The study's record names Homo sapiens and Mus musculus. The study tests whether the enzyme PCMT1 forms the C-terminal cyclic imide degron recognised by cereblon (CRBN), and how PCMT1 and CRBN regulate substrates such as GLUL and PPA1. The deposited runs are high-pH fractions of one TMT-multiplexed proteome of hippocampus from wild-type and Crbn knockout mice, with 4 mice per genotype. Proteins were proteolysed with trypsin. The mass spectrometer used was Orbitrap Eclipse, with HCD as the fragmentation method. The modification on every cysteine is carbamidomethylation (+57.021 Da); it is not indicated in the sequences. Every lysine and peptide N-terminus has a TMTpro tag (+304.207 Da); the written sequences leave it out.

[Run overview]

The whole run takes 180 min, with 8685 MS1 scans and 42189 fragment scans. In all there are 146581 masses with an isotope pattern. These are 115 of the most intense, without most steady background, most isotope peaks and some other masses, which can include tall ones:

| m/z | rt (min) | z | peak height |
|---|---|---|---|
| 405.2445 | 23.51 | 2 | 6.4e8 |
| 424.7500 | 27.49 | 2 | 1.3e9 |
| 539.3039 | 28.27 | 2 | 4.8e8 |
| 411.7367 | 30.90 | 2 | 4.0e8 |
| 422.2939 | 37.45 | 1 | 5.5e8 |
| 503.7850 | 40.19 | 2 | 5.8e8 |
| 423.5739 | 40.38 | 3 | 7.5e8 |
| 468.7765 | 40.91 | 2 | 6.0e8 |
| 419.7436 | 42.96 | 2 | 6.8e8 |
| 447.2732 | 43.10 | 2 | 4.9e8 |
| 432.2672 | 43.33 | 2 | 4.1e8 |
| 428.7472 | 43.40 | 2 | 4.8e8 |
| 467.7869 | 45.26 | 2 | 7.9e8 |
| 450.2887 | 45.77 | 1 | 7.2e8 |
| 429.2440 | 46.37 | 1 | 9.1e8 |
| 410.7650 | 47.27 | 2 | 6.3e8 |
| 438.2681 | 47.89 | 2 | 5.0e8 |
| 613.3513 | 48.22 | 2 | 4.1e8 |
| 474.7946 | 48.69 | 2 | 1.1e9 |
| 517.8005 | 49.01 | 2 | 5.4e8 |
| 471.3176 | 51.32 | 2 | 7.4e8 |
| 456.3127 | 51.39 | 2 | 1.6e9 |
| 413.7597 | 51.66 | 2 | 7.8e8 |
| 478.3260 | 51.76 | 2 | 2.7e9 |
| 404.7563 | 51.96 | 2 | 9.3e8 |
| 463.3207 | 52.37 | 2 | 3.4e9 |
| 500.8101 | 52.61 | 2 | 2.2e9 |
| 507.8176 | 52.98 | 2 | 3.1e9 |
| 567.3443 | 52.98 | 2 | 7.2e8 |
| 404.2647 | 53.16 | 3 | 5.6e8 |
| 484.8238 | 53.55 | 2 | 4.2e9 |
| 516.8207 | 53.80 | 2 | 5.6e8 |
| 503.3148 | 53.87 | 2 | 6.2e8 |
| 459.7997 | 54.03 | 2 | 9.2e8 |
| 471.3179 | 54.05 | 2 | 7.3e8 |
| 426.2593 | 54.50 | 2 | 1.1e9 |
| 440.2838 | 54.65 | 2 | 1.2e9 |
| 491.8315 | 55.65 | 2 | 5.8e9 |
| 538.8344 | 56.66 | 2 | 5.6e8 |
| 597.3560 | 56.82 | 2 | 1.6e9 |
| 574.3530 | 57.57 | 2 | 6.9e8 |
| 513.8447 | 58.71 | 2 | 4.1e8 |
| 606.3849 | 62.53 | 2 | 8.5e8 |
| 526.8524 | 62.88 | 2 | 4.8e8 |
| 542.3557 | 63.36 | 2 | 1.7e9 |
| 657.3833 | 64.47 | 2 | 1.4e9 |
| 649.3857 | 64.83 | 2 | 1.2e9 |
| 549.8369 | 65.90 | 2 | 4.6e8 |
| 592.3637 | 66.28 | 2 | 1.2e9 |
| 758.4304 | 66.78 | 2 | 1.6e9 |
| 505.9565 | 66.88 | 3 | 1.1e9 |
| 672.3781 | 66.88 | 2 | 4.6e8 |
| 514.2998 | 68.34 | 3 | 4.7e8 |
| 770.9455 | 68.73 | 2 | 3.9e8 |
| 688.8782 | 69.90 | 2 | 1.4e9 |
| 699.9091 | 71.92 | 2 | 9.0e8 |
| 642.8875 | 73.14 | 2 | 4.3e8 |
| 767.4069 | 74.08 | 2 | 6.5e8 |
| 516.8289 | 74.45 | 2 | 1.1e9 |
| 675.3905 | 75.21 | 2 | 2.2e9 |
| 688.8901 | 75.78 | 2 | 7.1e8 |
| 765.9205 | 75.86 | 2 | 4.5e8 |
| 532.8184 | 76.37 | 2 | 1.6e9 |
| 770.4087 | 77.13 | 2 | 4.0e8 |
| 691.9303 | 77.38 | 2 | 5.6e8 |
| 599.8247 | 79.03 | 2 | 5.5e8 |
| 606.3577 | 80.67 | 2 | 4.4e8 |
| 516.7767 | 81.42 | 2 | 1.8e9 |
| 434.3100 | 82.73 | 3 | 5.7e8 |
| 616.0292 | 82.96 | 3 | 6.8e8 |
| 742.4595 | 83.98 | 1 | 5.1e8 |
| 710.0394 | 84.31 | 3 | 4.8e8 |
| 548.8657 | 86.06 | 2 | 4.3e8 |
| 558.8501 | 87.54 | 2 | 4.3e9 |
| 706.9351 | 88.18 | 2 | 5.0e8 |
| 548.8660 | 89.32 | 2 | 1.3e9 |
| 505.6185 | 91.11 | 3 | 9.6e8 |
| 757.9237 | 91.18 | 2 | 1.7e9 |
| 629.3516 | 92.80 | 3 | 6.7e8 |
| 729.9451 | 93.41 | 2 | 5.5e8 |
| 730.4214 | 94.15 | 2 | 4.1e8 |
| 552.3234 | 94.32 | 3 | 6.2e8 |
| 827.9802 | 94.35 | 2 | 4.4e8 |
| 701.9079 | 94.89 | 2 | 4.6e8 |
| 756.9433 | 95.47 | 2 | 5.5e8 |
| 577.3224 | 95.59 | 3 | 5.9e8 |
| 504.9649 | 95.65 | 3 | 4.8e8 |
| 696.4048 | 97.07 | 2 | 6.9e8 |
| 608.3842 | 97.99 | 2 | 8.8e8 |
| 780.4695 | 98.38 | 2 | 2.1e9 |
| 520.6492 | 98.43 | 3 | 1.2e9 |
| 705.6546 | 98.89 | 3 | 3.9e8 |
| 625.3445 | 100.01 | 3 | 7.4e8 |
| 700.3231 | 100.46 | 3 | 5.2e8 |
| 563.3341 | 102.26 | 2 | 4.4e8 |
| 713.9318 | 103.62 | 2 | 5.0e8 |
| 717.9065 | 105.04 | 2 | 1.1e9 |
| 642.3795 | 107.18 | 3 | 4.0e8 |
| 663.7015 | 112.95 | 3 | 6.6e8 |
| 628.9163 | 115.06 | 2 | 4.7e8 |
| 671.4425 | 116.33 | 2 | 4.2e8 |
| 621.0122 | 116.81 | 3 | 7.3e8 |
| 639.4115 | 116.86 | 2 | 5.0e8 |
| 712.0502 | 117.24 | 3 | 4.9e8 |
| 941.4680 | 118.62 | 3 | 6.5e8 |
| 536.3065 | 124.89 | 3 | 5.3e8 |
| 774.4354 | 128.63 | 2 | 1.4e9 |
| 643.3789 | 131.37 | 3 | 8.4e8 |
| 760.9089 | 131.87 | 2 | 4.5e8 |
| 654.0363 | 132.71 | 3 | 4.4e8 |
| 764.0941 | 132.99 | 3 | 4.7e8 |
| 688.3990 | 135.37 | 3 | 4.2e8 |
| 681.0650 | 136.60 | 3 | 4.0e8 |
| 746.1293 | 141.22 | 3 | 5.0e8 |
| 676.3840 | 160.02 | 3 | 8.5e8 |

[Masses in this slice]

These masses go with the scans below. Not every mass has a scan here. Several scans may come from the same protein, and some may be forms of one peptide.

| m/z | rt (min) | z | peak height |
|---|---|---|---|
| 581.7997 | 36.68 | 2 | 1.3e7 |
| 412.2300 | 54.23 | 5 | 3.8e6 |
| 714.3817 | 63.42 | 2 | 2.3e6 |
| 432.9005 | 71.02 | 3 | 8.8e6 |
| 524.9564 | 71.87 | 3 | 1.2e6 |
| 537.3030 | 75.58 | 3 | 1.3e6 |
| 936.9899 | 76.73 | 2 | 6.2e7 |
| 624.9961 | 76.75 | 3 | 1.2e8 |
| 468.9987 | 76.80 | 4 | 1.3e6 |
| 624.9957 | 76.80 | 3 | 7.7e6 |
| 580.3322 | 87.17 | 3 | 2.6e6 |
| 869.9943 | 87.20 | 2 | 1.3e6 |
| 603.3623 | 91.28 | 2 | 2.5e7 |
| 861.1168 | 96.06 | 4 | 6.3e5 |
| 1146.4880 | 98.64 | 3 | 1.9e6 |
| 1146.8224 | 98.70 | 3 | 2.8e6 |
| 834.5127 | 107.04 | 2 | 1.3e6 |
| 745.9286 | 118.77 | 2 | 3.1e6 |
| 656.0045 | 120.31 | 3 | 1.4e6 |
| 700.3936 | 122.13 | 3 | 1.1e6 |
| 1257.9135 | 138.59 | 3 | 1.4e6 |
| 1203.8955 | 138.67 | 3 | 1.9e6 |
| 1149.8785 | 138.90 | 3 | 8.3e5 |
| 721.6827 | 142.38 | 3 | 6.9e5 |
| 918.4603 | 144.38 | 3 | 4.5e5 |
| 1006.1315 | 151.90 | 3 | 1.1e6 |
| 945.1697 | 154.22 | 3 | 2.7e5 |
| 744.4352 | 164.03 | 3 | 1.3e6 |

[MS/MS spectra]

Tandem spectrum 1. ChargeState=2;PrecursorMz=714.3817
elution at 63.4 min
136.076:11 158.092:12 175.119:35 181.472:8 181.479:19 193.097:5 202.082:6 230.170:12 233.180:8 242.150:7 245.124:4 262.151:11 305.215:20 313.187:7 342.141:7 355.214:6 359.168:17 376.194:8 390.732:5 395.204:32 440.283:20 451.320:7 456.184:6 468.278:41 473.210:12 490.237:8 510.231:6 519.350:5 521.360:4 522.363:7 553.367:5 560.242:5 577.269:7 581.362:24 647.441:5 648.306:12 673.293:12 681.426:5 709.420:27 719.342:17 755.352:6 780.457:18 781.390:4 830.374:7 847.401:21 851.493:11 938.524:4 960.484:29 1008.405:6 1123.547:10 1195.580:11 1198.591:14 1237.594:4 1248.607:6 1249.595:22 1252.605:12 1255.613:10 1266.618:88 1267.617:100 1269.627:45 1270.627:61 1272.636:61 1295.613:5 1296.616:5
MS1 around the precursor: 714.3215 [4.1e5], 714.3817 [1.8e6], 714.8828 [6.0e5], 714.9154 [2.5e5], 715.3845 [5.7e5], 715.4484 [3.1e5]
Possible peptides:
  YLQAASNNSR	0.99
Source protein: Zinc finger protein 148 (Znf148, Q61624)
Matched peaks: 468.278 = b1, 175.119 = y1, 960.484 = y9, 709.420 = b3, 581.362 = b2, 847.401 = y8, 440.283 = a1, 305.215 = cleaved tag, 780.457 = b4, 359.168 = y3-NH3, 719.342 = y7, 473.210 = y4-NH3, 648.306 = y6, 158.092 = y1-NH3, 136.076 = imm(Y), 851.493 = b5, 262.151 = y2, 490.237 = y4, 376.194 = y3, 830.374 = y8-NH3, 313.187 = int. LQA, 577.269 = y5, 553.367 = a2, 681.426 = a3, 560.242 = y5-NH3, 245.124 = y2-NH3, 938.524 = b6

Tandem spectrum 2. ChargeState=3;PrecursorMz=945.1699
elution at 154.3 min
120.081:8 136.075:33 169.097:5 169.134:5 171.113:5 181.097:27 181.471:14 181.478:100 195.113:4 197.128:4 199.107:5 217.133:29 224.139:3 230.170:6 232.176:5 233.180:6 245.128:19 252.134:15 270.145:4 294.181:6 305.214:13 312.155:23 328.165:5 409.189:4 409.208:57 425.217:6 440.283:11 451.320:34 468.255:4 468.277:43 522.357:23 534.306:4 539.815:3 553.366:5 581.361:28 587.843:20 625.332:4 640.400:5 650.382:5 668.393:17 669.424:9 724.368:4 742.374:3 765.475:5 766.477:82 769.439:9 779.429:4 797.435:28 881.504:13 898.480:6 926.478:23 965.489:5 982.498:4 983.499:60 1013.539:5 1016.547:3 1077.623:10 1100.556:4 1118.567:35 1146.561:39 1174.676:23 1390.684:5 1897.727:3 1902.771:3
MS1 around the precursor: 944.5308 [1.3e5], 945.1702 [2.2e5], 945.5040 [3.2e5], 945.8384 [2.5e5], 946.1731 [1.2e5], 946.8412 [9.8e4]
Possible peptides:
  YLSEEGYPFPTAPPVDPFAK	0.99
Source protein: DOMON domain-containing protein FRRS1L (Frrs1l, B1AXV0)
Matched peaks: 766.477 = y4, 983.499 = b6, 409.208 = int. PPVD, 468.277 = b1, 1146.561 = b7, 1118.567 = y18-NH3++, 451.320 = y1, 136.075 = imm(Y), 217.133 = int. PF-CO, 797.435 = b4, 581.361 = b2, 181.097 = int. PT-H2O, 926.478 = b5, 312.155 = int. PVD, 522.357 = y2, 1174.676 = y8, 587.843 = y8++, 245.128 = int. PF, 668.393 = b3, 252.134 = int. PTA-H2O, 881.504 = y5, 305.214 = cleaved tag, 440.283 = a1, 1077.623 = y7, 669.424 = y3, 769.439 = a4, 120.081 = imm(F), 898.480 = a5, 294.181 = int. PPV, 1390.684 = b9, 965.489 = b6-H2O, 171.113 = int. PT-CO, 169.134 = int. PV-CO, 553.366 = a2, 199.107 = int. PT, 650.382 = b3-H2O, 169.097 = int. AP, 640.400 = a3, 779.429 = b4-H2O, 195.113 = int. PP, 270.145 = int. PTA, 197.128 = int. PV

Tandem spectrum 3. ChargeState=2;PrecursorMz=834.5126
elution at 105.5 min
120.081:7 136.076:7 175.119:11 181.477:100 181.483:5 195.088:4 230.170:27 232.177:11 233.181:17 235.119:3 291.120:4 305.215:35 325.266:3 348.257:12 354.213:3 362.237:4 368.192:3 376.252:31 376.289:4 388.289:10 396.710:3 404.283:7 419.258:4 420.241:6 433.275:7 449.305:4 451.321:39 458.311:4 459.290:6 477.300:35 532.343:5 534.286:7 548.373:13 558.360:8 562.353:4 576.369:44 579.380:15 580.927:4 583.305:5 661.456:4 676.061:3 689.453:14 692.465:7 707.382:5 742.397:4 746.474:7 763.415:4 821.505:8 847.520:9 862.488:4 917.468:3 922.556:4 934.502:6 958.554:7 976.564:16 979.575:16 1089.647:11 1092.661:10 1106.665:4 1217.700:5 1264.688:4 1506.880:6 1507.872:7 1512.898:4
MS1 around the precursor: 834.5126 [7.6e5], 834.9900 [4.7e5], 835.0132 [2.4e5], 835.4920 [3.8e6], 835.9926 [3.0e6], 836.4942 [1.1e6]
Possible peptides:
  ATVLGTELQK	0.99
Source protein: Coiled-coil domain containing 92B (Ccdc92b, Q5SUE3)
Matched peaks: 576.369 = b3, 451.321 = y1, 477.300 = b2, 305.215 = cleaved tag, 376.252 = b1, 979.575 = y6, 976.564 = b7, 579.380 = y2, 689.453 = b4, 548.373 = a3, 348.257 = a1, 1089.647 = b8, 1092.661 = y7, 847.520 = b6, 821.505 = y4, 558.360 = b3-H2O, 692.465 = y3, 746.474 = b5, 958.554 = b7-H2O, 459.290 = b2-H2O, 1217.700 = b9, 562.353 = y2-NH3, 661.456 = a4, 449.305 = a2, 922.556 = y5

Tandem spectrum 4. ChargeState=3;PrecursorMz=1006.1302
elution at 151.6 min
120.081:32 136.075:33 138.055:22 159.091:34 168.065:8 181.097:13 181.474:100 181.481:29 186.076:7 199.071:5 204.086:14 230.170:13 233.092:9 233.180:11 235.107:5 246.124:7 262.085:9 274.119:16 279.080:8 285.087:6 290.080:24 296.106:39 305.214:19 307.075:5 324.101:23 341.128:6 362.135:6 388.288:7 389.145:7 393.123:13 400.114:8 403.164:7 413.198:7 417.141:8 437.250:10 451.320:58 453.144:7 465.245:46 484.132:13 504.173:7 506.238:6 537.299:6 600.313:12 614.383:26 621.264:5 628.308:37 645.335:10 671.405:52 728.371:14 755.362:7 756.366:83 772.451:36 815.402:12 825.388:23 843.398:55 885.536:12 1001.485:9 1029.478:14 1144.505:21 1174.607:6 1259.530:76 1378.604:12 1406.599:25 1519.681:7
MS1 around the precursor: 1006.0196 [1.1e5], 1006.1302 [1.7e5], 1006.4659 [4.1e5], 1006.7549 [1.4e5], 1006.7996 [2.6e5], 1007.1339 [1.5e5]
Possible peptides:
  CYQSWDDFICYCELTGYK	0.99
Source protein: Contactin-associated protein 1 (Cntnap1, O54991)
Matched peaks: 756.366 = b3, 1259.530 = b7, 451.320 = y1, 843.398 = b4, 671.405 = y3, 465.245 = b1, 296.106 = int. CY-CO, 628.308 = b2, 772.451 = y4, 159.091 = imm(W), 136.075 = imm(Y), 120.081 = imm(F), 614.383 = y2, 1406.599 = b8, 290.080 = int. CE, 825.388 = b4-H2O, 324.101 = int. CY, 1144.505 = b6, 305.214 = cleaved tag, 274.119 = int. SW, 1029.478 = b5, 728.371 = a3, 484.132 = int. CYC, 1378.604 = a8, 815.402 = a4, 600.313 = a2, 885.536 = y5, 437.250 = a1, 1001.485 = a5, 262.085 = int. CE-CO, 417.141 = int. WDD, 389.145 = int. SWD, 246.124 = int. SW-CO, 453.144 = int. YCE, 403.164 = int. CEL, 1519.681 = b9, 504.173 = int. SWDD, 1174.607 = y7

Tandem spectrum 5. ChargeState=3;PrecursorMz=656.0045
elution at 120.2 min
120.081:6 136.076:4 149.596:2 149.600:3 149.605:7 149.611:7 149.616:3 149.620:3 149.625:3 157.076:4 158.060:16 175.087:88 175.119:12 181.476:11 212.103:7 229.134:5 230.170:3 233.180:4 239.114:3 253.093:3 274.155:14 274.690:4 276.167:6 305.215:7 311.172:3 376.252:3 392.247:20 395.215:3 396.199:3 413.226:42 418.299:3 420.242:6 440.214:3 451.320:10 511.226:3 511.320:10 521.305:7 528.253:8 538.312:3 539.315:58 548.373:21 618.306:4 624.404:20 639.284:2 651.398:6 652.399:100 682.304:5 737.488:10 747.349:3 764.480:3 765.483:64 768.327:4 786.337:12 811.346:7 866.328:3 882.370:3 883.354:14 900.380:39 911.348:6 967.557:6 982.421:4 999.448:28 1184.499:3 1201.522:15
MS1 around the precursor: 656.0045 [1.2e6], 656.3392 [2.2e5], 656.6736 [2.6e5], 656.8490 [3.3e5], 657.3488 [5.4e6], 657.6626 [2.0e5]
Possible peptides:
  SFLIW(ox)VNEEDHTR	0.90
Source protein: Creatine kinase U-type, mitochondrial (Ckmt1, P30275) (or a close relative)
Matched peaks: 652.399 = b3, 765.483 = b4, 539.315 = b2, 413.226 = y3, 900.380 = y7, 999.448 = y8, 392.247 = b1, 624.404 = a3, 1201.522 = y9, 883.354 = y7-NH3, 175.119 = y1, 786.337 = y6, 737.488 = a4, 511.320 = a2, 528.253 = y4, 305.215 = cleaved tag, 521.305 = b2-H2O, 120.081 = imm(F), 967.557 = b5, 276.167 = y2, 768.327 = y6-H2O, 982.421 = y8-NH3, 882.370 = y7-H2O, 253.093 = int. DH, 396.199 = y3-NH3, 1184.499 = y9-NH3, 239.114 = int. HT, 395.215 = y3-H2O, 511.226 = y4-NH3, 639.284 = y5-H2O

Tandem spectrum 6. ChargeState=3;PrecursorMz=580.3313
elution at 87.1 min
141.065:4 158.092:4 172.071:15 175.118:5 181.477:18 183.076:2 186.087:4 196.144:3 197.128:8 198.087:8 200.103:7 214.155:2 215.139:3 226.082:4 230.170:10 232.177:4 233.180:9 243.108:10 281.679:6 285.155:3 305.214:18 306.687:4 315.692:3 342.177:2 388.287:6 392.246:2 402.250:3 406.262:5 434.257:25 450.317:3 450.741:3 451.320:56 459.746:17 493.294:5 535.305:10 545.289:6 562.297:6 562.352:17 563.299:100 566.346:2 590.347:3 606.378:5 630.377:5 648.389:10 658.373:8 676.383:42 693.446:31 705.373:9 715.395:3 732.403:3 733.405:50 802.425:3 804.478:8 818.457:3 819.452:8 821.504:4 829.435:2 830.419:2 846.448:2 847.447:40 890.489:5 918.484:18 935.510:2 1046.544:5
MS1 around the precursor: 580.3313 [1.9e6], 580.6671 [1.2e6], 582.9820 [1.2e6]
Possible peptides:
  EEIGNAQLEK	0.99
Source protein: Kinectin (Ktn1, Q61595)
Matched peaks: 563.299 = b2, 451.320 = y1, 733.405 = b4, 676.383 = b3, 847.447 = b5, 693.446 = y3, 434.257 = b1, 305.214 = cleaved tag, 918.484 = b6, 562.352 = y2-H2O, 172.071 = int. GN, 648.389 = a3, 535.305 = a2, 243.108 = int. GNA, 819.452 = a5, 804.478 = y4-NH3, 658.373 = b3-H2O, 200.103 = int. AQ, 281.679 = y2-H2O++, 545.289 = b2-H2O, 890.489 = a6, 1046.544 = b7, 406.262 = a1, 186.087 = int. NA, 821.504 = y4, 158.092 = int. NA-CO, 402.250 = y4-H2O++, 715.395 = b4-H2O, 285.155 = int. IGN, 830.419 = b5-NH3, 829.435 = b5-H2O

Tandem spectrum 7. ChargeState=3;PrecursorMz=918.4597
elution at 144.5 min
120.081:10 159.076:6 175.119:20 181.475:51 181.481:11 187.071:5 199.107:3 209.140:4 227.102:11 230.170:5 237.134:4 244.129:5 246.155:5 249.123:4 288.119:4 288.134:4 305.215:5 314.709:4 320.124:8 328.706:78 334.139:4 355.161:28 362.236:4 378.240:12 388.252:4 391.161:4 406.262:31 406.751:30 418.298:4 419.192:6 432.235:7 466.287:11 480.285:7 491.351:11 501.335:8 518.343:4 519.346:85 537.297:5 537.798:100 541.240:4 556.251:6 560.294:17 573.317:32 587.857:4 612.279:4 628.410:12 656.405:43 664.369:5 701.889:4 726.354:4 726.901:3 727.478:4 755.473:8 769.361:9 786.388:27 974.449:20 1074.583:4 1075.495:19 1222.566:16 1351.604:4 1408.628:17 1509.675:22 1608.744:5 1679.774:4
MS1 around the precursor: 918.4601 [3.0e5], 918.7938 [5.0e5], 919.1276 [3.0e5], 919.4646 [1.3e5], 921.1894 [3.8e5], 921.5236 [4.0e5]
Possible peptides:
  TIHVGFDAVTGEFTGMPEQWAR	0.99
Source protein: Serine/threonine-protein kinase PAK 1 (Pak1, O88643) (or a close relative)
Matched peaks: 537.798 = b7++, 519.346 = b2, 328.706 = b3++, 656.405 = b3, 573.317 = b8++, 406.262 = b1, 406.751 = b5++, 355.161 = int. PEQ, 786.388 = y6, 1509.675 = y13, 175.119 = y1, 974.449 = y8, 1075.495 = y9, 1408.628 = y12, 560.294 = y4, 1222.566 = y10, 378.240 = b4++, 628.410 = a3, 227.102 = int. PE, 491.351 = a2, 120.081 = imm(F), 769.361 = y6-NH3, 320.124 = int. GFD, 501.335 = b2-H2O, 755.473 = b4, 432.235 = y3, 480.285 = b6++, 159.076 = int. TG, 419.192 = int. VGFD, 1608.744 = y14, 305.215 = cleaved tag, 246.155 = y2, 664.369 = b10-H2O++, 187.071 = int. DA, 237.134 = int. HV, 334.139 = int. FDA, 612.279 = int. PEQWA, 1074.583 = b7, 1351.604 = y11, 541.240 = int. PEQW, 1679.774 = y15, 727.478 = a4, 209.140 = int. HV-CO, 288.119 = int. TGE, 391.161 = int. GFDA, 701.889 = b11++, 249.123 = int. FT, 199.107 = int. PE-CO

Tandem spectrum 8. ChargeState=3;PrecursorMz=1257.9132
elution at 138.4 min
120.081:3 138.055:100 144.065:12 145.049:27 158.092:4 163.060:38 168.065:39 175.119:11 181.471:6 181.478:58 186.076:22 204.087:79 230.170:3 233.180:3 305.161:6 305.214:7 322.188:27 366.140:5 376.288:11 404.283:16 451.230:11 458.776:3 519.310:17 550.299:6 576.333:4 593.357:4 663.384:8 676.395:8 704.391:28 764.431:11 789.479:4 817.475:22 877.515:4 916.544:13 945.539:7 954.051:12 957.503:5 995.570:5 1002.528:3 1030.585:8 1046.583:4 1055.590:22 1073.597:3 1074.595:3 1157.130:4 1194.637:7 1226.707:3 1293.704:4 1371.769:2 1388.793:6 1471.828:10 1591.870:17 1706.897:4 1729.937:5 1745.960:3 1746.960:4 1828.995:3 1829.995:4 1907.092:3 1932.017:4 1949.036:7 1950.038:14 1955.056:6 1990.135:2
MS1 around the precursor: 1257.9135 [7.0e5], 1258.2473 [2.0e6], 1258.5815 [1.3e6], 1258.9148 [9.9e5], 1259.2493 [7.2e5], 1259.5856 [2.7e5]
Possible peptides:
  VDGQLVN(HexNAc2Hex9)LTLVEFR	0.90
Source protein: Contactin-associated protein 1 (Cntnap1, O54991)
Matched peaks: 138.055 = ox HexNAc fragment, 204.087 = ox HexNAc, 168.065 = ox HexNAc-2H2O, 704.391 = b4, 322.188 = y2, 186.076 = ox HexNAc-H2O, 1055.590 = Y1++, 817.475 = b5, 519.310 = b2, 404.283 = b1, 916.544 = b6, 144.065 = ox HexNAc fragment, 954.051 = Y0++, 451.230 = y3, 764.431 = y6, 376.288 = a1, 175.119 = y1, 676.395 = a4, 1030.585 = b7, 663.384 = y5, 305.214 = cleaved tag, 305.161 = y2-NH3, 550.299 = y4, 1388.793 = y12, 366.140 = ox HexHexNAc, 158.092 = y1-NH3, 877.515 = y7, 576.333 = b3, 593.357 = y10-H2O++, 789.479 = a5, 1157.130 = Y2++, 1074.595 = y9-NH3 M+1, 1226.707 = b9-H2O, 1907.092 = Y0, 120.081 = imm(F), 1073.597 = y9-NH3, 1371.769 = y12-NH3

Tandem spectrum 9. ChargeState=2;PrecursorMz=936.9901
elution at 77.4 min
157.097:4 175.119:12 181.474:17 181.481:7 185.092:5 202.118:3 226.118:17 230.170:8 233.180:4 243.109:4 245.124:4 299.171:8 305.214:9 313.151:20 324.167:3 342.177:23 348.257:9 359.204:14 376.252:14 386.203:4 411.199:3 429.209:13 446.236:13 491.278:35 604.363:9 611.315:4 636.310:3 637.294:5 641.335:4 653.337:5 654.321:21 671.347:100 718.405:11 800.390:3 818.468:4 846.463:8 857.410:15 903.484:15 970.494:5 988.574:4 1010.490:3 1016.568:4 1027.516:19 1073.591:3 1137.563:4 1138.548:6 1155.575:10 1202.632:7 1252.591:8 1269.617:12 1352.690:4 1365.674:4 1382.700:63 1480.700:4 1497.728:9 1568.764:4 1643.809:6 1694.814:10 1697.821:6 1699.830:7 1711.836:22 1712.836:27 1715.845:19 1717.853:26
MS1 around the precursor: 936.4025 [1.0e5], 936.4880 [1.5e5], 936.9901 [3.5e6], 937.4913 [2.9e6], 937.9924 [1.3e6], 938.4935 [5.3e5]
Possible peptides:
  ADLNQGIGEPQSPSR	0.99
Source protein: EF-hand domain-containing protein D2 (Efhd2, Q9D8Y0)
Matched peaks: 671.347 = y6, 1382.700 = y13, 491.278 = b2, 342.177 = y3-NH3, 654.321 = y6-NH3, 313.151 = int. PQS, 1027.516 = y10, 226.118 = int. PQ, 857.410 = y8, 903.484 = b6, 359.204 = y3, 376.252 = b1, 429.209 = y8++, 446.236 = y4, 175.119 = y1, 1269.617 = y12, 718.405 = b4, 1155.575 = y11, 1497.728 = y14, 604.363 = b3, 305.214 = cleaved tag, 348.257 = a1, 299.171 = int. QGI, 846.463 = b5, 1252.591 = y12-NH3, 1202.632 = b9, 1138.548 = y11-NH3, 185.092 = int. SP, 970.494 = y9, 653.337 = y6-H2O, 1016.568 = b7, 245.124 = y2-NH3, 1365.674 = y13-NH3, 1480.700 = y14-NH3, 1137.563 = y11-H2O, 818.468 = a5, 157.097 = int. SP-CO, 243.109 = int. NQ, 988.574 = a7, 800.390 = y7, 1073.591 = b8, 1010.490 = y10-NH3

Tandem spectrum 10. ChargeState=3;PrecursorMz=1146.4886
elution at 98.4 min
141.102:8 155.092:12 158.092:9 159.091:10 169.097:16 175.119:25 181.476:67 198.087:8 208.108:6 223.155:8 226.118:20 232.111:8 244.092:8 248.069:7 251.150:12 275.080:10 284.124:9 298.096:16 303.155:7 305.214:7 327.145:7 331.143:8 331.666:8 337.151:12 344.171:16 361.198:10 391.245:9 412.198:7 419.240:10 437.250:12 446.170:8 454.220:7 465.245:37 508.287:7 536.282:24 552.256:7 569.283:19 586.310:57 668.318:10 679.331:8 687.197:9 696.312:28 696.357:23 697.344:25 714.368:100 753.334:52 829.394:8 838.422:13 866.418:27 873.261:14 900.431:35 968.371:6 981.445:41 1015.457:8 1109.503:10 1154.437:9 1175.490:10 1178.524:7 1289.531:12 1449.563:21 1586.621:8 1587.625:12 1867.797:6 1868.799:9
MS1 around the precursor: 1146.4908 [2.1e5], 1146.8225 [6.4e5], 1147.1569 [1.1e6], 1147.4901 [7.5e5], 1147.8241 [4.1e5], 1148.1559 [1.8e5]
Possible peptides:
  CACGLDQSCVDPALHCNCDADQPQWR	0.99
Source protein: Contactin-associated protein 1 (Cntnap1, O54991)
Matched peaks: 714.368 = y5, 586.310 = y4, 753.334 = b4, 981.445 = b6, 465.245 = b1, 900.431 = y7, 696.312 = b3, 866.418 = b5, 697.344 = y5-NH3, 175.119 = y1, 536.282 = b2, 1449.563 = y11, 226.118 = int. QP, 569.283 = y4-NH3, 169.097 = int. PA, 298.096 = int. HC, 344.171 = y2-NH3, 838.422 = a5, 1289.531 = y10, 1587.625 = y12 M+1, 251.150 = int. LH, 437.250 = a1, 275.080 = int. CN, 1109.503 = b7, 419.240 = int. PALH, 361.198 = y2, 159.091 = imm(W), 668.318 = a3, 1175.490 = y9, 158.092 = y1-NH3, 284.124 = int. DPA, 1868.799 = y15 M+1, 1015.457 = y8, 141.102 = int. PA-CO, 1586.621 = y12, 244.092 = int. DQ, 223.155 = int. LH-CO, 829.394 = y6, 331.143 = int. CGL, 446.170 = int. CGLD, 248.069 = int. SC, 412.198 = int. PQW, 305.214 = cleaved tag, 1178.524 = b8-H2O, 508.287 = a2, 1867.797 = y15

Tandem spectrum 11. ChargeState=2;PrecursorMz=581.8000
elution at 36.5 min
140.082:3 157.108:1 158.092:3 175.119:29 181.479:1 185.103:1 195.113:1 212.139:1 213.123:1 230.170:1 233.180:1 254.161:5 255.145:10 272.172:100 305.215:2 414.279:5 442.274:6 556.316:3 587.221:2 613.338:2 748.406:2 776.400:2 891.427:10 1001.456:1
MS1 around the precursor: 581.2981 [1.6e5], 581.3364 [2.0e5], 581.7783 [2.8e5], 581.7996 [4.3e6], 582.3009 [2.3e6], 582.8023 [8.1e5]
Possible peptides:
  HNGYDPR	0.99
Source protein: Creatine kinase U-type, mitochondrial (Ckmt1, P30275) (or a close relative)
Matched peaks: 272.172 = y2, 175.119 = y1, 255.145 = y2-NH3, 891.427 = b5, 442.274 = b1, 414.279 = a1, 254.161 = y2-H2O, 158.092 = y1-NH3, 556.316 = b2, 748.406 = a4, 305.215 = cleaved tag, 776.400 = b4, 613.338 = b3, 157.108 = y1-H2O

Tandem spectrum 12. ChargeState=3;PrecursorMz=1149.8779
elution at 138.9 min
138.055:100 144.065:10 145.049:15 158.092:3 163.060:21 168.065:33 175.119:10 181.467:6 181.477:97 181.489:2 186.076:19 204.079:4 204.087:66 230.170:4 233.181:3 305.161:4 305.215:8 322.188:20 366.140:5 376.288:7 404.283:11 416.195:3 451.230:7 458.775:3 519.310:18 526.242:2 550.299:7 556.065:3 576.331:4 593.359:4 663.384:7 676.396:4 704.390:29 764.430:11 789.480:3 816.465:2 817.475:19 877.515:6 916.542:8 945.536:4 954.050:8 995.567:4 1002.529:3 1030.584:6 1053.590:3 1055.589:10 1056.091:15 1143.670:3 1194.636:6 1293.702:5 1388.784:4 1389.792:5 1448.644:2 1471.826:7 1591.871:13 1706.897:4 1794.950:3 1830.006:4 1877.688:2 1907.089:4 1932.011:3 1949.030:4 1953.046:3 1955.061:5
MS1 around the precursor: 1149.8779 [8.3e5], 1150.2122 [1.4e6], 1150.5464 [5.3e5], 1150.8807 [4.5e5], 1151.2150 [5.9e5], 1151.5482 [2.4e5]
Possible peptides:
  VDGQLVN(HexNAc2Hex7)LTLVEFR	0.90
Source protein: Contactin-associated protein 1 (Cntnap1, O54991)
Matched peaks: 138.055 = ox HexNAc fragment, 204.087 = ox HexNAc, 168.065 = ox HexNAc-2H2O, 704.390 = b4, 322.188 = y2, 186.076 = ox HexNAc-H2O, 817.475 = b5, 519.310 = b2, 1056.091 = Y1++ M+1, 404.283 = b1, 764.430 = y6, 1055.589 = Y1++, 175.119 = y1, 144.065 = ox HexNAc fragment, 954.050 = Y0++, 916.542 = b6, 305.215 = cleaved tag, 376.288 = a1, 451.230 = y3, 663.384 = y5, 550.299 = y4, 877.515 = y7, 1030.584 = b7, 366.140 = ox HexHexNAc, 1389.792 = y12 M+1, 676.396 = a4, 1907.089 = Y0, 576.331 = b3, 1388.784 = y12, 305.161 = y2-NH3, 593.359 = y10-H2O++, 789.480 = a5, 158.092 = y1-NH3, 1143.670 = b8

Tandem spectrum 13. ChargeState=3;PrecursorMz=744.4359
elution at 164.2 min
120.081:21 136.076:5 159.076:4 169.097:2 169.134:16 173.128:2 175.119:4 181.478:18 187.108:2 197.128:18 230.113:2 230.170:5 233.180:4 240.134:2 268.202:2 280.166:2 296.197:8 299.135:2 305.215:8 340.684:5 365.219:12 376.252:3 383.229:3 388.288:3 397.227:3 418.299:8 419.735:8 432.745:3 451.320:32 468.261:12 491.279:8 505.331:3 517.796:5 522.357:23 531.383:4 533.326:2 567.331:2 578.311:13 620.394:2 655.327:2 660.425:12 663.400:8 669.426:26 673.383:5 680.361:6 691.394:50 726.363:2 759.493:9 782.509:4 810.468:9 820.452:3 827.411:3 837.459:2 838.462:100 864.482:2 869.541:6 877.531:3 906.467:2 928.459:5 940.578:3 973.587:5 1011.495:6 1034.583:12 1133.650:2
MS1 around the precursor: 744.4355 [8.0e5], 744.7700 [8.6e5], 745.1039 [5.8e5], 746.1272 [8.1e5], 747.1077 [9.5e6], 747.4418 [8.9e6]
Possible peptides:
  ADSLFPVVSAASIFAK	0.99
Source protein: Ribonuclease H2 subunit A (Rnaseh2a, Q9CWY8)
Matched peaks: 838.462 = b5, 691.394 = b4, 451.320 = y1, 669.426 = y3, 522.357 = y2, 120.081 = imm(F), 197.128 = int. PV, 169.134 = int. PV-CO, 578.311 = b3, 1034.583 = b7, 810.468 = a5, 305.215 = cleaved tag, 491.279 = b2, 296.197 = int. PVV, 663.400 = a4, 869.541 = y5, 673.383 = b4-H2O, 159.076 = int. SA, 782.509 = y4, 376.252 = b1, 940.578 = y6, 820.452 = b5-H2O, 505.331 = y2-NH3, 383.229 = int. PVVS, 1133.650 = b8, 187.108 = int. VS, 169.097 = int. VS-H2O, 230.113 = int. SAA

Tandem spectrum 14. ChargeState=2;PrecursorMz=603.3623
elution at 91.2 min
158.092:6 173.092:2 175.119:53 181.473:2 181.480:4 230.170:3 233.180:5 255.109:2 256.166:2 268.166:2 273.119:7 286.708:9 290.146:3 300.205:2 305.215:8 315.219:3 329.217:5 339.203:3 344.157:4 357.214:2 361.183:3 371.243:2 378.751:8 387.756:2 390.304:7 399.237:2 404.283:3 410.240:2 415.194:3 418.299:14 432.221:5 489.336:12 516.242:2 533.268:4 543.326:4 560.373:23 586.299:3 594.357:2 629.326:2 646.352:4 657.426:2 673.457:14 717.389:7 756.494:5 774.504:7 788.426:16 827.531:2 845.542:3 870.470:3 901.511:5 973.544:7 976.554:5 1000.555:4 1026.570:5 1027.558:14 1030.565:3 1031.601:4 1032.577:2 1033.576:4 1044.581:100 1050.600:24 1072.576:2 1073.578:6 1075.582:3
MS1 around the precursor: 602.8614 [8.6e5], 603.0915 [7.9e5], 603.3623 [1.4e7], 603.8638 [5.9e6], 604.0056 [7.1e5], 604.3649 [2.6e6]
Possible peptides:
  LAALTAADR	0.99
Source protein: Carnitine O-palmitoyltransferase 1, liver isoform (Cpt1a, P97742)
Matched peaks: 175.119 = y1, 560.373 = b3, 788.426 = y8, 418.299 = b1, 673.457 = b4, 489.336 = b2, 305.215 = cleaved tag, 390.304 = a1, 717.389 = y7, 273.119 = y2-NH3, 774.504 = b5, 158.092 = y1-NH3, 756.494 = b5-H2O, 432.221 = y4, 1031.601 = b8, 344.157 = y3-NH3, 533.268 = y5, 646.352 = y6, 361.183 = y3, 415.194 = y4-NH3, 845.542 = b6, 290.146 = y2, 516.242 = y5-NH3, 256.166 = int. AAL, 357.214 = int. AALT, 827.531 = b6-H2O, 594.357 = prec-H2O++, 629.326 = y6-NH3, 173.092 = int. TA

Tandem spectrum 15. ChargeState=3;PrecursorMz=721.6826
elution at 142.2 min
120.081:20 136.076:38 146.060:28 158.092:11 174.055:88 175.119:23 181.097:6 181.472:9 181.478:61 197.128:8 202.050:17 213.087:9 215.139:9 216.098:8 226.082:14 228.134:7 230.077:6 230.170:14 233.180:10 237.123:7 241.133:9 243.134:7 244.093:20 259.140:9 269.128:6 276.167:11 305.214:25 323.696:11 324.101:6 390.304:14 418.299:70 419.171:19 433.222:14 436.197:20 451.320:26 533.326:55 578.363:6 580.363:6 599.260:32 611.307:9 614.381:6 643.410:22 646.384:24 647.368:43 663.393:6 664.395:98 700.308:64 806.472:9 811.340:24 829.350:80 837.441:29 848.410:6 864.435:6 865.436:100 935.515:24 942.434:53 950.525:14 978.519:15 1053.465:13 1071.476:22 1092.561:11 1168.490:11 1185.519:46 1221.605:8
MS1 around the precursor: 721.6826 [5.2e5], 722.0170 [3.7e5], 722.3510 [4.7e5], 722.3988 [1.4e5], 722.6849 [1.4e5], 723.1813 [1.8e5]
Possible peptides:
  LDNW(diox)LNELETYCTR	0.90
Source protein: Ras-related protein Rab-18 (Rab18, P35293)
Matched peaks: 865.436 = b4, 829.350 = y6, 418.299 = b1, 700.308 = y5, 533.326 = b2, 942.434 = y7, 1185.519 = y9, 647.368 = b3, 136.076 = imm(Y), 599.260 = y4, 837.441 = a4, 305.214 = cleaved tag, 811.340 = y6-H2O, 175.119 = y1, 1071.476 = y8, 436.197 = y3, 244.093 = int. NE, 419.171 = y3-NH3, 978.519 = b5, 950.525 = a5, 226.082 = int. NE-H2O, 390.304 = a1, 1053.465 = y8-H2O, 276.167 = y2, 158.092 = y1-NH3, 1168.490 = y9-NH3, 1092.561 = b6, 259.140 = y2-NH3, 215.139 = int. EL-CO, 216.098 = int. NE-CO, 1221.605 = b7, 228.134 = int. LN, 243.134 = int. EL, 324.101 = int. YC, 848.410 = b4-NH3, 230.077 = int. DN

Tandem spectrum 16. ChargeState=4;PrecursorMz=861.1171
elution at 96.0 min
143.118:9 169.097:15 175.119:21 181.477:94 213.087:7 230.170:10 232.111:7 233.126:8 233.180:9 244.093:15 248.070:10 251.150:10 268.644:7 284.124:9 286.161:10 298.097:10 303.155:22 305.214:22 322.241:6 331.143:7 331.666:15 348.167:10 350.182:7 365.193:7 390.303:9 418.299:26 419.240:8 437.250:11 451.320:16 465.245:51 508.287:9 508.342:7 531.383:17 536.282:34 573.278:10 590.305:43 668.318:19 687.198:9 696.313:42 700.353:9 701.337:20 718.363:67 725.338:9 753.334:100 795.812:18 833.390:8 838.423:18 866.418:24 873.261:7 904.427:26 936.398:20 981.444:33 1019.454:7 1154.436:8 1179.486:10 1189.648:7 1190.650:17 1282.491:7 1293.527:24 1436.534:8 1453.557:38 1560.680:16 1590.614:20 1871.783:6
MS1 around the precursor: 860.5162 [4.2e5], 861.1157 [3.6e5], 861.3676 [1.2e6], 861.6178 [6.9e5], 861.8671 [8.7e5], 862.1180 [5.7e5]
Against scan 10, the neutral mass is about 4.00 Da heavier. Shared peaks include that scan's b1, b2, b3, b4, b5, b6 and y1. Moved by the same mass: scan 10's y2 to 365.193, y4 to 590.305, y5 to 718.363, y6 to 833.390, y7 to 904.427.
Possible peptides:
  CACGLDQSCVDPALHCNCDADQPQW(kyn)R	0.90
Source protein: Contactin-associated protein 1 (Cntnap1, O54991)
Matched peaks: 753.334 = b4, 718.363 = y5, 465.245 = b1, 590.305 = y4, 696.313 = b3, 1453.557 = y11, 536.282 = b2, 981.444 = b6, 904.427 = y7, 866.418 = b5, 1293.527 = y10, 305.214 = cleaved tag, 175.119 = y1, 936.398 = y15++, 701.337 = y5-NH3, 1590.614 = y12, 668.318 = a3, 795.812 = y12++, 838.423 = a5, 244.093 = int. DQ, 169.097 = int. PA, 437.250 = a1, 248.070 = int. SC, 251.150 = int. LH, 573.278 = y4-NH3, 348.167 = y2-NH3, 298.097 = int. HC, 1179.486 = y9, 508.287 = a2, 284.124 = int. DPA, 725.338 = a4, 833.390 = y6, 1436.534 = y11-NH3, 419.240 = int. PALH, 1019.454 = y8, 365.193 = y2, 213.087 = int. DP, 331.143 = int. CGL, 1871.783 = y15

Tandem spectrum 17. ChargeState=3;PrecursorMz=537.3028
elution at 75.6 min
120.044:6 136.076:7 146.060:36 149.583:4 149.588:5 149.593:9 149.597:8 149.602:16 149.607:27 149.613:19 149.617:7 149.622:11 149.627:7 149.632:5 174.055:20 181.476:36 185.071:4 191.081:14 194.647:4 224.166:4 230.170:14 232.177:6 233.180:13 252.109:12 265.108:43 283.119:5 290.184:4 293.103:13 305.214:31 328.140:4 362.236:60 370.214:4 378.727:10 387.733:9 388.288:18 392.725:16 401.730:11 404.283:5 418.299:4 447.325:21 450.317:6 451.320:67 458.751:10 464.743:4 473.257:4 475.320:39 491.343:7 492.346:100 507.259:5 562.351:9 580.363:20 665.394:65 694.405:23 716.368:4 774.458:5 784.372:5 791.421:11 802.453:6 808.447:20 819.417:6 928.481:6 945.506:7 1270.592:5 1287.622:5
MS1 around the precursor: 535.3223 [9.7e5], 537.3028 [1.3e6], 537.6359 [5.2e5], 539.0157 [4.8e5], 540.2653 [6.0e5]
Possible peptides:
  GIW(kyn)HNNEK	0.90
Source protein: Creatine kinase U-type, mitochondrial (Ckmt1, P30275) (or a close relative)
Matched peaks: 451.320 = y1, 665.394 = b3, 362.236 = b1, 475.320 = b2, 305.214 = cleaved tag, 694.405 = y3, 447.325 = a2, 808.447 = y4, 580.363 = y2, 392.725 = b4-H2O++, 252.109 = int. HN, 401.730 = b4++, 791.421 = y4-NH3, 458.751 = b5++, 562.351 = y2-H2O, 945.506 = y5, 928.481 = y5-NH3, 802.453 = b4, 774.458 = a4, 507.259 = b6-NH3++, 464.743 = y5-NH3++, 328.140 = int. W(kyn)H, 473.257 = y5++

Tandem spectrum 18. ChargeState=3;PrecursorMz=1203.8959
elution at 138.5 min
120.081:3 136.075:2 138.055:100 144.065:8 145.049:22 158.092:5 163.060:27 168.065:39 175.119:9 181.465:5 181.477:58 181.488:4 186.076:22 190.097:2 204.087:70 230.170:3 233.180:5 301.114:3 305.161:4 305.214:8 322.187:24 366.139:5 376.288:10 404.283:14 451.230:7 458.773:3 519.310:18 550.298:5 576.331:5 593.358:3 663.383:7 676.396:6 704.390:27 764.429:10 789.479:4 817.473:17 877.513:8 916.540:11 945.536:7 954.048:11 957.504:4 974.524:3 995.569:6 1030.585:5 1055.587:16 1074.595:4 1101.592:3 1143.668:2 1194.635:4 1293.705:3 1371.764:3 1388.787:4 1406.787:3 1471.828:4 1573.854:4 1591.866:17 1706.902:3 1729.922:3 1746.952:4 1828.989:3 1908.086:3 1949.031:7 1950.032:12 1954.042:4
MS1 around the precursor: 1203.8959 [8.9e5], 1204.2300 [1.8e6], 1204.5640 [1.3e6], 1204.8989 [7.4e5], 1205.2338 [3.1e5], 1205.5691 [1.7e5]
Possible peptides:
  VDGQLVN(HexNAc2Hex8)LTLVEFR	0.90
Source protein: Contactin-associated protein 1 (Cntnap1, O54991)
Matched peaks: 138.055 = ox HexNAc fragment, 204.087 = ox HexNAc, 168.065 = ox HexNAc-2H2O, 704.390 = b4, 322.187 = y2, 186.076 = ox HexNAc-H2O, 519.310 = b2, 817.473 = b5, 1055.587 = Y1++, 404.283 = b1, 954.048 = Y0++, 916.540 = b6, 764.429 = y6, 376.288 = a1, 175.119 = y1, 305.214 = cleaved tag, 144.065 = ox HexNAc fragment, 877.513 = y7, 663.383 = y5, 451.230 = y3, 676.396 = a4, 550.298 = y4, 576.331 = b3, 158.092 = y1-NH3, 366.139 = ox HexHexNAc, 1030.585 = b7, 305.161 = y2-NH3, 1388.787 = y12, 789.479 = a5, 593.358 = y10-H2O++, 1371.764 = y12-NH3, 974.524 = y8-NH3, 301.114 = int. DGQ, 120.081 = imm(F), 1143.668 = b8

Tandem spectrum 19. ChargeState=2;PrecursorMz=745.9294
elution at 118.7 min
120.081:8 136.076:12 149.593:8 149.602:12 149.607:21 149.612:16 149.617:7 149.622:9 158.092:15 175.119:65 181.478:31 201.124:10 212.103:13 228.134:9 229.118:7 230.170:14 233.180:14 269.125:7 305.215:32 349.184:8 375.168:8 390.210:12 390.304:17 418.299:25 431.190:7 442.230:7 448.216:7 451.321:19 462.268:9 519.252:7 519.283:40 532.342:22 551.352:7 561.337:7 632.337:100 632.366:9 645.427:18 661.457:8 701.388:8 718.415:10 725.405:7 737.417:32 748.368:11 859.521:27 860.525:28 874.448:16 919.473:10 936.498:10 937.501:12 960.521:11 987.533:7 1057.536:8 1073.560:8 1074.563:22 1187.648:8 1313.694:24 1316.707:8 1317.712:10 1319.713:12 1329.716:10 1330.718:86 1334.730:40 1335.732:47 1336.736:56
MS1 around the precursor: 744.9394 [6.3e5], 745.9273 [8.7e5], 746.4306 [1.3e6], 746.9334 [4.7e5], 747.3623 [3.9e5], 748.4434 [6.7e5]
Possible peptides:
  LNLVDLAGSER	0.90
  INLVDLAGSER	0.05
Source protein: Kinesin-like protein KIF3B (Kif3b, Q61771) (or a close relative)
Matched peaks (first sequence): 632.337 = y6, 175.119 = y1, 305.215 = cleaved tag, 737.417 = prec-NH3++, 860.525 = b5 M+1, 859.521 = b5, 418.299 = b1, 532.342 = b2, 645.427 = b3, 390.304 = a1, 158.092 = y1-NH3, 1073.560 = y10, 442.230 = int. NLVD, 448.216 = y4, 431.190 = y4-NH3, 519.252 = y5

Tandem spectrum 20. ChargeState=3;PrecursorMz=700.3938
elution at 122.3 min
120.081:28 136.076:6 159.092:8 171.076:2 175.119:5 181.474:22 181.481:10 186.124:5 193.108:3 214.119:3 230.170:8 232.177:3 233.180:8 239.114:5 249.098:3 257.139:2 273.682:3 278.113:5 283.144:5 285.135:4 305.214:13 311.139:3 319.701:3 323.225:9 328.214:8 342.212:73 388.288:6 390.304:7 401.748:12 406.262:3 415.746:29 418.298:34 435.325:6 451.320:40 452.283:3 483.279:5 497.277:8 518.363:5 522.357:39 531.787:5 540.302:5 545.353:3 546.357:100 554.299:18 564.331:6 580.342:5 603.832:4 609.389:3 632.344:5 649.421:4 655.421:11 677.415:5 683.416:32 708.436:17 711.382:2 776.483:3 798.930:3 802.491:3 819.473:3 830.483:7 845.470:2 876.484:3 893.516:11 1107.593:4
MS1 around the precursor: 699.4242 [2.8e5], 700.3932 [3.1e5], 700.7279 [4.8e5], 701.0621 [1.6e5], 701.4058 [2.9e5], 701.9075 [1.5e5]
Possible peptides:
  IQHFYNVGQWAK	0.99
Source protein: DOMON domain-containing protein FRRS1L (Frrs1l, B1AXV0)
Matched peaks: 546.357 = b2, 342.212 = b3++, 451.320 = y1, 522.357 = y2, 418.298 = b1, 683.416 = b3, 415.746 = b4++, 120.081 = imm(F), 554.299 = b6++, 708.436 = y3, 305.214 = cleaved tag, 893.516 = y5, 655.421 = a3, 497.277 = b5++, 159.092 = imm(W), 390.304 = a1, 830.483 = b4, 136.076 = imm(Y), 518.363 = a2, 283.144 = int. FY-CO, 186.124 = int. NV-CO, 278.113 = int. YN, 632.344 = b8++, 603.832 = b7++, 1107.593 = b6, 285.135 = int. HF, 876.484 = y5-NH3, 802.491 = a4, 819.473 = y4-NH3, 311.139 = int. FY, 214.119 = int. NV, 257.139 = int. HF-CO

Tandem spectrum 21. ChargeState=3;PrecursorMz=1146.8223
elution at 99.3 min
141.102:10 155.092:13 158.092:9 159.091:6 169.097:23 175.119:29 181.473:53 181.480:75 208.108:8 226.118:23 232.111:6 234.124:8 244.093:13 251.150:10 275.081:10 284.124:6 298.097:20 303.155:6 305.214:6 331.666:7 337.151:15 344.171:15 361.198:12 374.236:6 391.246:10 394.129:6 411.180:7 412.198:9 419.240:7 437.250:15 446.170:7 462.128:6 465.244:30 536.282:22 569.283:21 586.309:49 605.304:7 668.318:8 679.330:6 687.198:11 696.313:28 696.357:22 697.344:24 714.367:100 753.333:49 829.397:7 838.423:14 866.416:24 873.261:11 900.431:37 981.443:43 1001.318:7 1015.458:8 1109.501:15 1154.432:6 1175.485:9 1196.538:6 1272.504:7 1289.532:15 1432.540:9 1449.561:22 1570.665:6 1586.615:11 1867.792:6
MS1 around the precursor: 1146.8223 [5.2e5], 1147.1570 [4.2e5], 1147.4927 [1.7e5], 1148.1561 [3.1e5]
Possible peptides:
  CACGLDQSCVDPALHCNCDADQPQWR isolated at M+1	0.99
Source protein: Contactin-associated protein 1 (Cntnap1, O54991)
Matched peaks: 714.367 = y5, 753.333 = b4, 586.309 = y4, 981.443 = b6, 900.431 = y7, 465.244 = b1, 175.119 = y1, 696.313 = b3, 697.344 = y5-NH3, 866.416 = b5, 169.097 = int. PA, 226.118 = int. QP, 536.282 = b2, 1449.561 = y11, 569.283 = y4-NH3, 298.097 = int. HC, 1109.501 = b7, 344.171 = y2-NH3, 437.250 = a1, 1289.532 = y10, 838.423 = a5, 244.093 = int. DQ, 361.198 = y2, 1586.615 = y12, 141.102 = int. PA-CO, 251.150 = int. LH, 275.081 = int. CN, 412.198 = int. PQW, 1432.540 = y11-NH3, 1175.485 = y9, 158.092 = y1-NH3, 1015.458 = y8, 668.318 = a3, 446.170 = int. CGLD, 1272.504 = y10-NH3, 829.397 = y6, 411.180 = int. LHC, 419.240 = int. PALH, 1867.792 = y15, 305.214 = cleaved tag, 1570.665 = b11, 159.091 = imm(W), 284.124 = int. DPA, 462.128 = int. CDAD, 1196.538 = b8

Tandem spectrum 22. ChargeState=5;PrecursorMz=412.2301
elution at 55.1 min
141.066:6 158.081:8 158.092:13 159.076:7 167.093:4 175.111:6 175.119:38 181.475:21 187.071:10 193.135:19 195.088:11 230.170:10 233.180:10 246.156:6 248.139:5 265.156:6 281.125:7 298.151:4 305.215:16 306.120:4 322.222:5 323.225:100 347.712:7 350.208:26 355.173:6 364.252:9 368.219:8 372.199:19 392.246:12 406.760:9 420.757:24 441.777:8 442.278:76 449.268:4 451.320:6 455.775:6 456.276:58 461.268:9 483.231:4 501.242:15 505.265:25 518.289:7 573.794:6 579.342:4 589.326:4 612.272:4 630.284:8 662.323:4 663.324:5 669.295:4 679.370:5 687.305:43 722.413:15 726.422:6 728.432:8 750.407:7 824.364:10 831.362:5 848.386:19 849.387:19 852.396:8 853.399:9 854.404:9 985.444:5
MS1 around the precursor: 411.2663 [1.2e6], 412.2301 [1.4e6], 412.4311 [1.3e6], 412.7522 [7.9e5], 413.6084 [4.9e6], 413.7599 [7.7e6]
Possible peptides: unknown

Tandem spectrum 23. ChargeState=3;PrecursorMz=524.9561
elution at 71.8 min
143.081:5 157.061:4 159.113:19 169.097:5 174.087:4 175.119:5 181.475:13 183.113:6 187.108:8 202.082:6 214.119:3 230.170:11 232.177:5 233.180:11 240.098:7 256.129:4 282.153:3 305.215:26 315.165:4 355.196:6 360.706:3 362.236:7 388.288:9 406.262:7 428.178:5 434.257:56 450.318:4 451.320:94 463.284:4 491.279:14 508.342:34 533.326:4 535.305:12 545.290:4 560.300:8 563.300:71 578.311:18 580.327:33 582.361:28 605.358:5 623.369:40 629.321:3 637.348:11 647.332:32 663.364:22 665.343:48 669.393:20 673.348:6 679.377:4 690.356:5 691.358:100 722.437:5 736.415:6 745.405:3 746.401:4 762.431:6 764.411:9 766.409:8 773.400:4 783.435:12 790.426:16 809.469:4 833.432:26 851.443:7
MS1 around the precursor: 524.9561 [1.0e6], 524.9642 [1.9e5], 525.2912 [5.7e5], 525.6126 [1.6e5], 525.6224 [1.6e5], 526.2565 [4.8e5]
Possible peptides:
  EEQVNSMK	0.99
Source protein: Kinectin (Ktn1, Q61595)
Matched peaks: 691.358 = b3, 451.320 = y1, 563.300 = b2, 434.257 = b1, 582.361 = y2, 305.215 = cleaved tag, 663.364 = a3, 669.393 = y3, 790.426 = b4, 783.435 = y4, 535.305 = a2, 766.409 = y4-NH3, 406.262 = a1, 202.082 = int. NS, 762.431 = a4, 673.348 = b3-H2O, 174.087 = int. NS-CO, 545.290 = b2-H2O, 773.400 = b4-NH3, 214.119 = int. VN

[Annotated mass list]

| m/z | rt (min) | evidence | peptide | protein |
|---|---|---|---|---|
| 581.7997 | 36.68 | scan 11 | HNGYDPR | Ckmt1 (or a close relative) |
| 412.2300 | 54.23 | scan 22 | not assigned | - |
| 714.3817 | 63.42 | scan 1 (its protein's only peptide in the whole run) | YLQAASNNSR | Znf148 (rests on one peptide) |
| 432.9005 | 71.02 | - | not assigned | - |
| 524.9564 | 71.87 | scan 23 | EEQVNSMK | Ktn1 |
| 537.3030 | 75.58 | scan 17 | GIW(kyn)HNNEK | Ckmt1 (or a close relative) |
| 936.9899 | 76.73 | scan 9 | ADLNQGIGEPQSPSR | Efhd2 |
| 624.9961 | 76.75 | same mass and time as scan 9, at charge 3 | ADLNQGIGEPQSPSR | Efhd2 |
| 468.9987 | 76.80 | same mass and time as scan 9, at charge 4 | ADLNQGIGEPQSPSR | Efhd2 |
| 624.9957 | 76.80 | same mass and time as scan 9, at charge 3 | ADLNQGIGEPQSPSR | Efhd2 |
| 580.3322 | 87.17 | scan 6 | EEIGNAQLEK | Ktn1 |
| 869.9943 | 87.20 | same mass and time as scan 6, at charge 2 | EEIGNAQLEK | Ktn1 |
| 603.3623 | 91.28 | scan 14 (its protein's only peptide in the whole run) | LAALTAADR | Cpt1a (rests on one peptide) |
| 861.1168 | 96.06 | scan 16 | CACGLDQSCVDPALHCNCDADQPQW(kyn)R | Cntnap1 |
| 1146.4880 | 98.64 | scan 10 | CACGLDQSCVDPALHCNCDADQPQWR | Cntnap1 |
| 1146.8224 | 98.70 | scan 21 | CACGLDQSCVDPALHCNCDADQPQWR isolated at M+1 | Cntnap1 |
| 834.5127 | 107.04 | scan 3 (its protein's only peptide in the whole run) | ATVLGTELQK | Ccdc92b (rests on one peptide) |
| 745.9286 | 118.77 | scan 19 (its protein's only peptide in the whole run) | LNLVDLAGSER | Kif3b (or a close relative) (rests on one peptide) |
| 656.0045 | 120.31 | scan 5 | SFLIW(ox)VNEEDHTR | Ckmt1 (or a close relative) |
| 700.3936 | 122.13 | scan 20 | IQHFYNVGQWAK | Frrs1l |
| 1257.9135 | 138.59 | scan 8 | VDGQLVN(HexNAc2Hex9)LTLVEFR | Cntnap1 |
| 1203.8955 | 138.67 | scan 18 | VDGQLVN(HexNAc2Hex8)LTLVEFR | Cntnap1 |
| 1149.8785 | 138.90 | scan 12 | VDGQLVN(HexNAc2Hex7)LTLVEFR | Cntnap1 |
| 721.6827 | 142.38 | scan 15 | LDNW(diox)LNELETYCTR | Rab18 |
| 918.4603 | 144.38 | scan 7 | TIHVGFDAVTGEFTGMPEQWAR | Pak1 (or a close relative) |
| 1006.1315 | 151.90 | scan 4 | CYQSWDDFICYCELTGYK | Cntnap1 |
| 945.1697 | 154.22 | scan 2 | YLSEEGYPFPTAPPVDPFAK | Frrs1l |
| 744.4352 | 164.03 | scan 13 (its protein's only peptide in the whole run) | ADSLFPVVSAASIFAK | Rnaseh2a (rests on one peptide) |

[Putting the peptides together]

- Scans 2 and 20: 2 peptides of DOMON domain-containing protein FRRS1L (Frrs1l, B1AXV0). These scans cover residues 75-94 and 172-183 of its 293 residues.
- Scans 4, 8, 10, 12, 16, 18 and 21: 3 peptides of Contactin-associated protein 1 (Cntnap1, O54991). These scans cover residues 513-526, 556-573 and 716-741 of its 1385 residues.
- Scans 5, 11 and 17: 3 peptides of Creatine kinase U-type, mitochondrial (Ckmt1, P30275). These scans cover residues 131-137 and 250-270 of its 418 residues. Each could also come from a close relative.
- Scans 6 and 23: 2 peptides of Kinectin (Ktn1, Q61595). These scans cover residues 846-855 and 876-883 of its 1327 residues.